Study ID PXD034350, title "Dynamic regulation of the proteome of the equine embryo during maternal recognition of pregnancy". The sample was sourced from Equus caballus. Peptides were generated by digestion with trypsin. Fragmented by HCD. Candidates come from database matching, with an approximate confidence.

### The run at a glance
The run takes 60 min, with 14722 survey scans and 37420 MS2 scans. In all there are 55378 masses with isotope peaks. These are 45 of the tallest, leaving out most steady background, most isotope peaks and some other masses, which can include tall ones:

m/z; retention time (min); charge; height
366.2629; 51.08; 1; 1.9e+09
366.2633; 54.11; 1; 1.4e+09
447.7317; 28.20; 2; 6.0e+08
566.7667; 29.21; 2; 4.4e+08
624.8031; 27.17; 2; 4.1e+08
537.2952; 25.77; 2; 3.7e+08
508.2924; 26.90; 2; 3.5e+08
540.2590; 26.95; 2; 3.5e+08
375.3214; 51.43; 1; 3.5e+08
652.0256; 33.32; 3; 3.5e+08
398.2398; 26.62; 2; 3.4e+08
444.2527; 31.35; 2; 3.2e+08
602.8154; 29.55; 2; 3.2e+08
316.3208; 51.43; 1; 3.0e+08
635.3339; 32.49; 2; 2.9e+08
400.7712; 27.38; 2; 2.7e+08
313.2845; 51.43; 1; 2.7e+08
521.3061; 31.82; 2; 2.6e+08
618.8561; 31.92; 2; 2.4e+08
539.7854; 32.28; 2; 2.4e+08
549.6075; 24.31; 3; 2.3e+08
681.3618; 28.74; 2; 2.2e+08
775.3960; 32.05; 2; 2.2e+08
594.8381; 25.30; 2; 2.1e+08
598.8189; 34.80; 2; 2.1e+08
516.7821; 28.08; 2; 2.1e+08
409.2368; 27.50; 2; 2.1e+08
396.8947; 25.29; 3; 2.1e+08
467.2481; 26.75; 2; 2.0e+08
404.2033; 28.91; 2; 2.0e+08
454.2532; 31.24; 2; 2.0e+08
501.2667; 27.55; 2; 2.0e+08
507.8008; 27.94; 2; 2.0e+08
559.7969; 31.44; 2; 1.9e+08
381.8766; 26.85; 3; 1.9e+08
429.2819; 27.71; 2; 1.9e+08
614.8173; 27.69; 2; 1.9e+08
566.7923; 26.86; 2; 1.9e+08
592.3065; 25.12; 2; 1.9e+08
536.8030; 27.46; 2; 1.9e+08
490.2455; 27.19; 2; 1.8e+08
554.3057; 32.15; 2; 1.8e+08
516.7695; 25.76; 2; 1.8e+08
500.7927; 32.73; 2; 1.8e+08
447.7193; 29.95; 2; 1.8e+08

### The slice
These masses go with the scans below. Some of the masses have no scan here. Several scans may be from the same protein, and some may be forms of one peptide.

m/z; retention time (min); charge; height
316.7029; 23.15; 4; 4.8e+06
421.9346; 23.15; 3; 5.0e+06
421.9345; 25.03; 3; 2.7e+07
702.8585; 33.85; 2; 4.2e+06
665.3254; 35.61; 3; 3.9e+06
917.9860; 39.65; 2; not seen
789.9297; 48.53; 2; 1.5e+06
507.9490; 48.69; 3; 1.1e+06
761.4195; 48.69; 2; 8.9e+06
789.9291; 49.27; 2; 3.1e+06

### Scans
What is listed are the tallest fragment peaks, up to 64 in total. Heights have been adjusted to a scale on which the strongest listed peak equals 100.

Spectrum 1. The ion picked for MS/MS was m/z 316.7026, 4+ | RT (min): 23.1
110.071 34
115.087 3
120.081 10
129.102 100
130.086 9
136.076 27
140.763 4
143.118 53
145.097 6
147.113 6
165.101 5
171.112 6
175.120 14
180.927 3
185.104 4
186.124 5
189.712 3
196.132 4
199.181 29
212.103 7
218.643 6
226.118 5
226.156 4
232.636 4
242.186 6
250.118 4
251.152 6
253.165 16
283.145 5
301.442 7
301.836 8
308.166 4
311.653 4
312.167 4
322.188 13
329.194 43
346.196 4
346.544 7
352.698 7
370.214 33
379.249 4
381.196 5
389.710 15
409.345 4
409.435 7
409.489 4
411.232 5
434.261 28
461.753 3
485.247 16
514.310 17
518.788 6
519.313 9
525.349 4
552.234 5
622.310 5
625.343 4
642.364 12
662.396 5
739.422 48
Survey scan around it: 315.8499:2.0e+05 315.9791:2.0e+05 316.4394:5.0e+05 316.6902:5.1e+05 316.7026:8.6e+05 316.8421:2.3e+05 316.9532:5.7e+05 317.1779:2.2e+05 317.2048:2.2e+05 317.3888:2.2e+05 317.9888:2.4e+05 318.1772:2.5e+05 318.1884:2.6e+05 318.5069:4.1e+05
Sequence: unidentified

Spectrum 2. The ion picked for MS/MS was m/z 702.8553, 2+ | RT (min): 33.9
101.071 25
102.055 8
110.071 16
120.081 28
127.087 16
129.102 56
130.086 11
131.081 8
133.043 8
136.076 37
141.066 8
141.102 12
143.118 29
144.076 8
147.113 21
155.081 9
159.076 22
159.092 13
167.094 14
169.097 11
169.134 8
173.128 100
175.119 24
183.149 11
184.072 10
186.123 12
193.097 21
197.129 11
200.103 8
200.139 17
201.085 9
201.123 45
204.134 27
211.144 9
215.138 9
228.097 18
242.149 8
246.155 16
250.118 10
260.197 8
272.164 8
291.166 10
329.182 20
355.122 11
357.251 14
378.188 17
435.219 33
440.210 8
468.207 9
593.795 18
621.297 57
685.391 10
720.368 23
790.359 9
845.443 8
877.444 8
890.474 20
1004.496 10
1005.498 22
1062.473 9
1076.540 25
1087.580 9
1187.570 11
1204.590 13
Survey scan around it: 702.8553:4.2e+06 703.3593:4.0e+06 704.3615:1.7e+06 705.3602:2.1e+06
Sequence: SLAED(cam)FAEQPIK
Conf.: 50%
Runners-up: SLAE(cam)DFAEQPIK, 10%
From: Hypoxia up-regulated protein 1 (HYOU1, A0A9L0R567), if the peptide is right
Annotated peaks, taking the likeliest candidate:
101.071 25 immonium Q
102.055 8 immonium E
110.071 16 none
120.081 28 immonium F
127.087 16 none
129.102 56 y_1-H2O
130.086 11 y_1-NH3
131.081 8 none
133.043 8 none
136.076 37 none
141.066 8 none
141.102 12 none
143.118 29 none
144.076 8 none
147.113 21 y_1
155.081 9 none
159.076 22 none
159.092 13 none
167.094 14 none
169.097 11 none
169.134 8 none
173.128 100 a_2
175.119 24 none
183.149 11 none
184.072 10 none
186.123 12 none
193.097 21 none
197.129 11 none
200.103 8 none
200.139 17 none
201.085 9 none
201.123 45 b_2
204.134 27 none
211.144 9 none
215.138 9 none
228.097 18 none
242.149 8 none
246.155 16 none
250.118 10 none
260.197 8 y_2
272.164 8 b_3
291.166 10 none
329.182 20 none
355.122 11 none
357.251 14 y_3
378.188 17 none
435.219 33 none
440.210 8 none
468.207 9 none
593.795 18 y_10-H2O(2+)
621.297 57 none
685.391 10 y_6
720.368 23 none
790.359 9 none
845.443 8 none
877.444 8 none
890.474 20 none
1004.496 10 y_8
1005.498 22 none
1062.473 9 none
1076.540 25 none
1087.580 9 none
1187.570 11 y_10-NH3
1204.590 13 y_10

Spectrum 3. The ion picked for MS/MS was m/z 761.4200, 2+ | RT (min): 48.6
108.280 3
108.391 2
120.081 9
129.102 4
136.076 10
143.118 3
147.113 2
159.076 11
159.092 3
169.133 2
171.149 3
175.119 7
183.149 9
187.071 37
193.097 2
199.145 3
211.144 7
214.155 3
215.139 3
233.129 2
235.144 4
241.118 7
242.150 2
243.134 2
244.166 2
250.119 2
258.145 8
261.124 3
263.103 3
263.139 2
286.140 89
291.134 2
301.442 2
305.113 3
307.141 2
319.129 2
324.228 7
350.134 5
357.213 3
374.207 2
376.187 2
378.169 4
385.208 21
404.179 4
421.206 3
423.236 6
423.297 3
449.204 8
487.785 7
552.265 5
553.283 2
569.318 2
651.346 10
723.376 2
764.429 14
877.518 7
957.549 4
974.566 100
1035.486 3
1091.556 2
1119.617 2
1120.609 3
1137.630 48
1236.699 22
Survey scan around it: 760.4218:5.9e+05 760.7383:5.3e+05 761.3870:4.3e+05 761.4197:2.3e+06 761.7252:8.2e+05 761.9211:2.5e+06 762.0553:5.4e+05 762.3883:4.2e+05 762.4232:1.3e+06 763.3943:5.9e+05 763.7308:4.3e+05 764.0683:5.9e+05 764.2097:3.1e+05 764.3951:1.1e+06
Sequence: DAVVYPILVEFTR
Conf.: 99%
Runners-up: n/a
From: Hypoxia up-regulated protein 1 (HYOU1, A0A9L0R567)
Annotated peaks:
108.280 3 none
108.391 2 none
120.081 9 immonium F
129.102 4 none
136.076 10 immonium Y
143.118 3 none
147.113 2 none
159.076 11 a_2
159.092 3 none
169.133 2 none
171.149 3 int. VV-CO
175.119 7 y_1
183.149 9 int. PI-CO
187.071 37 b_2
193.097 2 none
199.145 3 int. VV
211.144 7 int. PI
214.155 3 none
215.139 3 none
233.129 2 int. YP-CO
235.144 4 int. VY-CO
241.118 7 none
242.150 2 none
243.134 2 none
244.166 2 none
250.119 2 none
258.145 8 a_3
261.124 3 int. YP
263.103 3 none
263.139 2 int. VY
286.140 89 b_3
291.134 2 none
301.442 2 none
305.113 3 none
307.141 2 none
319.129 2 none
324.228 7 int. PIL
350.134 5 none
357.213 3 a_4
374.207 2 y_6-NH3(2+)
376.187 2 int. VEF
378.169 4 int. EFT
385.208 21 b_4
404.179 4 none
421.206 3 none
423.236 6 y_3
423.297 3 int. PILV
449.204 8 none
487.785 7 y_8(2+)
552.265 5 none
553.283 2 none
569.318 2 y_9(2+)
651.346 10 y_5
723.376 2 none
764.429 14 y_6
877.518 7 y_7
957.549 4 y_8-NH3
974.566 100 y_8
1035.486 3 none
1091.556 2 none
1119.617 2 y_9-H2O
1120.609 3 y_9-NH3
1137.630 48 y_9
1236.699 22 y_10

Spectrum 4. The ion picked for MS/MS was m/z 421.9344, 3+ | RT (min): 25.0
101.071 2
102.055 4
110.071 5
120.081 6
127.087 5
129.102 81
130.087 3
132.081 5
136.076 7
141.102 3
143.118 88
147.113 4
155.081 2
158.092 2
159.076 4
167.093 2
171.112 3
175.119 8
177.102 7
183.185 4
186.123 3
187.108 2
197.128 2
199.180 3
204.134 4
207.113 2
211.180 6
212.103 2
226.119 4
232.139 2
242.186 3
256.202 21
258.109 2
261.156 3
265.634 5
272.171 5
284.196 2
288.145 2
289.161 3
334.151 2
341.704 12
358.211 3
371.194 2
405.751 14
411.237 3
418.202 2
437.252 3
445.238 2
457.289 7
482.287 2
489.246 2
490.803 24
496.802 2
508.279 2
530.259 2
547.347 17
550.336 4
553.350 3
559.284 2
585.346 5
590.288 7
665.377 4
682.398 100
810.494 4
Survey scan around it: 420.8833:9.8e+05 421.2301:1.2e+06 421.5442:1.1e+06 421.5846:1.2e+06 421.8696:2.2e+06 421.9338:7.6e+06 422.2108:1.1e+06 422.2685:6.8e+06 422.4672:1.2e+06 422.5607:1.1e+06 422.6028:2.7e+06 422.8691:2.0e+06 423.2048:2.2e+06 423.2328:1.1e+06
Sequence: (cam)-IIGLKPQGKPR
Conf.: 90%
Runners-up: n/a
From: Sodium/potassium-transporting ATPase subunit beta (A0A9R1SC67)
Annotated peaks:
101.071 2 immonium Q
102.055 4 none
110.071 5 none
120.081 6 none
127.087 5 none
129.102 81 none
130.087 3 none
132.081 5 none
136.076 7 none
141.102 3 none
143.118 88 a_1
147.113 4 none
155.081 2 none
158.092 2 y_1-NH3
159.076 4 none
167.093 2 none
171.112 3 b_1
175.119 8 y_1
177.102 7 none
183.185 4 none
186.123 3 int. GK
187.108 2 none
197.128 2 none
199.180 3 none
204.134 4 none
207.113 2 none
211.180 6 none
212.103 2 none
226.119 4 int. PQ
232.139 2 none
242.186 3 int. LK
256.202 21 a_2
258.109 2 none
261.156 3 none
265.634 5 none
272.171 5 y_2
284.196 2 b_2
288.145 2 none
289.161 3 none
334.151 2 none
341.704 12 y_6(2+)
358.211 3 none
371.194 2 none
405.751 14 y_7(2+)
411.237 3 int. KPQG
418.202 2 none
437.252 3 none
445.238 2 none
457.289 7 y_4
482.287 2 y_9-NH3(2+)
489.246 2 none
490.803 24 y_9(2+)
496.802 2 none
508.279 2 none
530.259 2 none
547.347 17 y_10(2+)
550.336 4 none
553.350 3 none
559.284 2 none
585.346 5 y_5
590.288 7 none
665.377 4 y_6-NH3
682.398 100 y_6
810.494 4 y_7

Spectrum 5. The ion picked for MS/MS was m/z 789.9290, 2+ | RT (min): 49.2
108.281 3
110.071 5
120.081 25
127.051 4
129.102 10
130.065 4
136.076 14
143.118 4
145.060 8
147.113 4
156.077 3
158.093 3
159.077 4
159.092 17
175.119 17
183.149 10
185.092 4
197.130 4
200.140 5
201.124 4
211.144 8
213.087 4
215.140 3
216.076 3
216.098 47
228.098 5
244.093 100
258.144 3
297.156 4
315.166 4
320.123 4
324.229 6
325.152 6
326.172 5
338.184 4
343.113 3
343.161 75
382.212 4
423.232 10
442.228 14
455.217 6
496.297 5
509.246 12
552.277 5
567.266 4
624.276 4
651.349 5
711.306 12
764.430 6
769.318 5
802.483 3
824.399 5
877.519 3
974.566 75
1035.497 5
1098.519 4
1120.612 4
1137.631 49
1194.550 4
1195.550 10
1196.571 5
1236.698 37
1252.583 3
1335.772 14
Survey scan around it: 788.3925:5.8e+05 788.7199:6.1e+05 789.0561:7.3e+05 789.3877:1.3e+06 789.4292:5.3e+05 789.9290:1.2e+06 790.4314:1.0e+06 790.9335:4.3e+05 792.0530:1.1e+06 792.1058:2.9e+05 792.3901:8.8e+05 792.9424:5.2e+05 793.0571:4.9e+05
Sequence: D(cam)AVVYPILVEFTR
Conf.: 50%
Runners-up: (cam)-DAVVYPILVEFTR, 25%
From: Hypoxia up-regulated protein 1 (HYOU1, A0A9L0R567), if the peptide is right
Annotated peaks, taking the likeliest candidate:
108.281 3 none
110.071 5 none
120.081 25 immonium F
127.051 4 none
129.102 10 none
130.065 4 none
136.076 14 immonium Y
143.118 4 none
145.060 8 a_1
147.113 4 none
156.077 3 none
158.093 3 y_1-NH3
159.077 4 none
159.092 17 none
175.119 17 y_1
183.149 10 int. PI-CO
185.092 4 none
197.130 4 none
200.140 5 none
201.124 4 none
211.144 8 int. PI
213.087 4 none
215.140 3 none
216.076 3 none
216.098 47 a_2
228.098 5 none
244.093 100 b_2
258.144 3 none
297.156 4 none
315.166 4 a_3
320.123 4 none
324.229 6 int. PIL
325.152 6 b_3-H2O
326.172 5 none
338.184 4 none
343.113 3 none
343.161 75 b_3
382.212 4 none
423.232 10 y_3
442.228 14 b_4
455.217 6 none
496.297 5 none
509.246 12 none
552.277 5 y_4
567.266 4 none
624.276 4 none
651.349 5 y_5
711.306 12 none
764.430 6 y_6
769.318 5 none
802.483 3 none
824.399 5 none
877.519 3 y_7
974.566 75 y_8
1035.497 5 none
1098.519 4 none
1120.612 4 y_9-NH3
1137.631 49 y_9
1194.550 4 none
1195.550 10 none
1196.571 5 none
1236.698 37 y_10
1252.583 3 none
1335.772 14 y_11

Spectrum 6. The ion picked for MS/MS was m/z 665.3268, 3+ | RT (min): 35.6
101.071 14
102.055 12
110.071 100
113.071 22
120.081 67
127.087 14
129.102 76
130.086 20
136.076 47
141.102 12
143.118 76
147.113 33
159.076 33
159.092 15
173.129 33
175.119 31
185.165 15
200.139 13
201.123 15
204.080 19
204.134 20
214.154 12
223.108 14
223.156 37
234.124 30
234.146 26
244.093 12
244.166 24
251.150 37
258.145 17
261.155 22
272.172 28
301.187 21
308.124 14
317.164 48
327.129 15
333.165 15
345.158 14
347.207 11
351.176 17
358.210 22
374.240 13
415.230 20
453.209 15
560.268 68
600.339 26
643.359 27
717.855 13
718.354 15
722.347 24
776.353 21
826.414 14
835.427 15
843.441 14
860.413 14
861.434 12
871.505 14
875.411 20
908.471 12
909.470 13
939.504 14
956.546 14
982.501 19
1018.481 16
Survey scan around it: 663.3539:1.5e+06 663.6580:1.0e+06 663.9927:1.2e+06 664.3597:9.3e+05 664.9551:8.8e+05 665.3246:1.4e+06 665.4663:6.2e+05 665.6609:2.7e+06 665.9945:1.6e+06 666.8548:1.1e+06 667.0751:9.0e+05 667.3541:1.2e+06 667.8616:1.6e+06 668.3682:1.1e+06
Sequence: HLNEIDLFHSIDPNDSK
Conf.: 99%
Runners-up: n/a
From: Prostaglandin E synthase 3 (PTGES3, A0A5F5PMH8)
Annotated peaks:
101.071 14 none
102.055 12 immonium E
110.071 100 immonium H
113.071 22 none
120.081 67 immonium F
127.087 14 none
129.102 76 y_1-H2O
130.086 20 y_1-NH3
136.076 47 none
141.102 12 none
143.118 76 none
147.113 33 y_1
159.076 33 none
159.092 15 none
173.129 33 none
175.119 31 none
185.165 15 none
200.139 13 none
201.123 15 none
204.080 19 none
204.134 20 none
214.154 12 none
223.108 14 y_4-H2O(2+)
223.156 37 a_2
234.124 30 none
234.146 26 y_2
244.093 12 none
244.166 24 none
251.150 37 b_2
258.145 17 none
261.155 22 none
272.172 28 none
301.187 21 none
308.124 14 none
317.164 48 none
327.129 15 int. DPN
333.165 15 none
345.158 14 none
347.207 11 none
351.176 17 none
358.210 22 none
374.240 13 none
415.230 20 none
453.209 15 int. HSID
560.268 68 y_5
600.339 26 none
643.359 27 none
717.855 13 b_12(2+)
718.354 15 b_12(2+)+i
722.347 24 b_6
776.353 21 none
826.414 14 none
835.427 15 b_7
843.441 14 none
860.413 14 none
861.434 12 none
871.505 14 none
875.411 20 y_8
908.471 12 none
909.470 13 none
939.504 14 none
956.546 14 none
982.501 19 b_8
1018.481 16 none

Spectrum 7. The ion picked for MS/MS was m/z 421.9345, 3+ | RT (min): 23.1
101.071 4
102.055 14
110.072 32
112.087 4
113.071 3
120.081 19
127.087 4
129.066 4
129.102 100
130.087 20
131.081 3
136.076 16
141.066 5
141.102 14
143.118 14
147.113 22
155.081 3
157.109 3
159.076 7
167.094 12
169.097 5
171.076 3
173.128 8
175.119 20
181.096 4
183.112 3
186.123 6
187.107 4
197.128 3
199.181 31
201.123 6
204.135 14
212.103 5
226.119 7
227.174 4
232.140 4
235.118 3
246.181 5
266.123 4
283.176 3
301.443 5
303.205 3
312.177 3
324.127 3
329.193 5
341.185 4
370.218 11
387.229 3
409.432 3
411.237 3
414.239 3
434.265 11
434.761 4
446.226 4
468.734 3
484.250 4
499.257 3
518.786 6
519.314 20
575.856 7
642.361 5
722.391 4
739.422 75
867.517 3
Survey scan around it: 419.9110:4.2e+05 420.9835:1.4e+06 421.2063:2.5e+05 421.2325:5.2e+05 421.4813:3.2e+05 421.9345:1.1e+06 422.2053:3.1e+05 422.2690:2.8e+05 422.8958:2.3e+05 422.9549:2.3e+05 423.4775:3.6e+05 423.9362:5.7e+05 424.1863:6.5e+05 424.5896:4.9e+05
Sequence: IIGLKPQGK(cam)PR
Conf.: 35%
Runners-up: n/a
From: Sodium/potassium-transporting ATPase subunit beta (A0A9R1SC67), if the peptide is right
Annotated peaks:
101.071 4 immonium Q
102.055 14 none
110.072 32 none
112.087 4 immonium R-NH3
113.071 3 none
120.081 19 none
127.087 4 none
129.066 4 none
129.102 100 none
130.087 20 none
131.081 3 none
136.076 16 none
141.066 5 none
141.102 14 none
143.118 14 none
147.113 22 none
155.081 3 none
157.109 3 y_1-H2O
159.076 7 none
167.094 12 none
169.097 5 none
171.076 3 none
173.128 8 none
175.119 20 y_1
181.096 4 none
183.112 3 none
186.123 6 none
187.107 4 none
197.128 3 none
199.181 31 a_2
201.123 6 none
204.135 14 none
212.103 5 none
226.119 7 none
227.174 4 b_2
232.140 4 none
235.118 3 none
246.181 5 none
266.123 4 none
283.176 3 none
301.443 5 none
303.205 3 b_6-NH3(2+)
312.177 3 none
324.127 3 none
329.193 5 none
341.185 4 none
370.218 11 y_6(2+)
387.229 3 none
409.432 3 none
411.237 3 int. KPQG
414.239 3 none
434.265 11 y_7(2+)
434.761 4 none
446.226 4 none
468.734 3 none
484.250 4 none
499.257 3 none
518.786 6 none
519.314 20 y_9(2+)
575.856 7 y_10(2+)
642.361 5 y_5
722.391 4 y_6-NH3
739.422 75 y_6
867.517 3 y_7

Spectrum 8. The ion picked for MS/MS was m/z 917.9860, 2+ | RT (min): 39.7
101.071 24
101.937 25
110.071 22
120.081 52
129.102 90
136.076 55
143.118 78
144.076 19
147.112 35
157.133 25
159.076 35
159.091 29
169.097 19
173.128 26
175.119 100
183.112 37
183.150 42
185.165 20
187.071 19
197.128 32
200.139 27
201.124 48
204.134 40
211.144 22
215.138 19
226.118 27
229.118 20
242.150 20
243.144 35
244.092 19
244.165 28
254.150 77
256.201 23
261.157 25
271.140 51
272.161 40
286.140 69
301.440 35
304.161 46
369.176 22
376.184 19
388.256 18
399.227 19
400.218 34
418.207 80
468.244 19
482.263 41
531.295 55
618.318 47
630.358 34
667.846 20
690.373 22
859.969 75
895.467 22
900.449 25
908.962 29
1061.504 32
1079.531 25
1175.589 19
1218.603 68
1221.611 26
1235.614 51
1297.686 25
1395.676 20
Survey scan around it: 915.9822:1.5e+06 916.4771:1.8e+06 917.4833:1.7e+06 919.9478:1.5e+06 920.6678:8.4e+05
Sequence: DAVITVPAFFNQAERR picked at isotope +1
Conf.: 99%
Runners-up: n/a
From: Hypoxia up-regulated protein 1 (HYOU1, A0A9L0R567)
Annotated peaks:
101.071 24 immonium Q
101.937 25 none
110.071 22 none
120.081 52 immonium F
129.102 90 none
136.076 55 none
143.118 78 none
144.076 19 none
147.112 35 none
157.133 25 none
159.076 35 a_2
159.091 29 none
169.097 19 none
173.128 26 none
175.119 100 y_1
183.112 37 none
183.150 42 none
185.165 20 none
187.071 19 b_2
197.128 32 none
200.139 27 none
201.124 48 none
204.134 40 none
211.144 22 none
215.138 19 none
226.118 27 none
229.118 20 none
242.150 20 none
243.144 35 none
244.092 19 none
244.165 28 none
254.150 77 none
256.201 23 none
261.157 25 none
271.140 51 none
272.161 40 none
286.140 69 b_3
301.440 35 none
304.161 46 none
369.176 22 none
376.184 19 none
388.256 18 none
399.227 19 b_4
400.218 34 none
418.207 80 none
468.244 19 none
482.263 41 b_5-H2O
531.295 55 y_4
618.318 47 y_10(2+)
630.358 34 none
667.846 20 y_11(2+)
690.373 22 none
859.969 75 y_15(2+)
895.467 22 none
900.449 25 none
908.962 29 p-NH3(2+)
1061.504 32 none
1079.531 25 none
1175.589 19 b_11
1218.603 68 y_10-NH3
1221.611 26 none
1235.614 51 y_10
1297.686 25 none
1395.676 20 none

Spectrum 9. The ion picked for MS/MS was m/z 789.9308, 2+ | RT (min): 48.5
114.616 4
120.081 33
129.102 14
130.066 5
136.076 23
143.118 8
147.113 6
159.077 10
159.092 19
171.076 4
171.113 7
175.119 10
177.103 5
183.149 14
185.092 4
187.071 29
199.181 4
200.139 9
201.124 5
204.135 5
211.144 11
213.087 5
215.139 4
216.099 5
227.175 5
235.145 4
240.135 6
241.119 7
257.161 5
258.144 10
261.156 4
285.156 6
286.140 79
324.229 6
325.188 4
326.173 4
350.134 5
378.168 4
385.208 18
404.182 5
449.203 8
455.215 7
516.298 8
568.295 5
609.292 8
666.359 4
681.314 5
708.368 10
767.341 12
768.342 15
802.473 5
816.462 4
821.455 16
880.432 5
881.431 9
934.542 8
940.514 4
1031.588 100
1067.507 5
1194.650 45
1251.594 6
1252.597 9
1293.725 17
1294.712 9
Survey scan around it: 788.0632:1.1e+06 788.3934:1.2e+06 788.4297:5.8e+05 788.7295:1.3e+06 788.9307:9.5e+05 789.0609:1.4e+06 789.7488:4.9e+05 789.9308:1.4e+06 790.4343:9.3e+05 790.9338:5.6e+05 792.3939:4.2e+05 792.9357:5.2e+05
Relative to scan 3, the neutral mass is about 57.02 Da heavier. Recurring here: that scan's b_2, b_3, b_4 and y_1. Shifted by that mass, divided by the ion's charge: that scan's y_5 to 708.368, y_6 to 821.455, y_7 to 934.542, y_8 to 1031.588, y_8(2+) to 516.298.
Sequence: DAVVYPILVE(cam)FTR
Conf.: 70%
Runners-up: n/a
From: Hypoxia up-regulated protein 1 (HYOU1, A0A9L0R567), if the peptide is right
Annotated peaks:
114.616 4 none
120.081 33 immonium F
129.102 14 none
130.066 5 none
136.076 23 immonium Y
143.118 8 int. AV-CO
147.113 6 none
159.077 10 a_2
159.092 19 none
171.076 4 none
171.113 7 int. AV
175.119 10 y_1
177.103 5 none
183.149 14 int. PI-CO
185.092 4 none
187.071 29 b_2
199.181 4 int. IL-CO
200.139 9 none
201.124 5 none
204.135 5 none
211.144 11 int. PI
213.087 5 none
215.139 4 none
216.099 5 none
227.175 5 int. IL
235.145 4 none
240.135 6 none
241.119 7 none
257.161 5 none
258.144 10 a_3
261.156 4 none
285.156 6 none
286.140 79 b_3
324.229 6 int. PIL
325.188 4 none
326.173 4 none
350.134 5 none
378.168 4 none
385.208 18 b_4
404.182 5 none
449.203 8 none
455.215 7 none
516.298 8 y_8(2+)
568.295 5 none
609.292 8 none
666.359 4 none
681.314 5 none
708.368 10 y_5
767.341 12 none
768.342 15 none
802.473 5 none
816.462 4 none
821.455 16 y_6
880.432 5 none
881.431 9 none
934.542 8 y_7
940.514 4 none
1031.588 100 y_8
1067.507 5 none
1194.650 45 y_9
1251.594 6 none
1252.597 9 none
1293.725 17 y_10
1294.712 9 none

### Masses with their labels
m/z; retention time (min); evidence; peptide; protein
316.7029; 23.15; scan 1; unlabelled; -
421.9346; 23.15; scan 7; IIGLKPQGK(cam)PR (only a guess); Sodium/potassium-transporting ATPase subunit beta (A0A9R1SC67), if the peptide is right
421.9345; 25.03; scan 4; (cam)-IIGLKPQGKPR; Sodium/potassium-transporting ATPase subunit beta (A0A9R1SC67)
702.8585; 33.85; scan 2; SLAED(cam)FAEQPIK (uncertain); HYOU1, if the peptide is right
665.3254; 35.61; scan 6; HLNEIDLFHSIDPNDSK; PTGES3
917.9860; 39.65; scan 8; DAVITVPAFFNQAERR picked at isotope +1; HYOU1
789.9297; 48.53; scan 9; DAVVYPILVE(cam)FTR (uncertain); HYOU1, if the peptide is right
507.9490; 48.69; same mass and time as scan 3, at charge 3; DAVVYPILVEFTR; HYOU1
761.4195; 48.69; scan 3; DAVVYPILVEFTR; HYOU1
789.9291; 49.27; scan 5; D(cam)AVVYPILVEFTR (only a guess); HYOU1, if the peptide is right

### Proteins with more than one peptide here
- Scans 3 and 8: 2 peptides of Hypoxia up-regulated protein 1 (HYOU1, A0A9L0R567). These scans cover residues 180-195 and 448-460 of its 1007 residues. Scans 2, 5 and 9 may belong here too.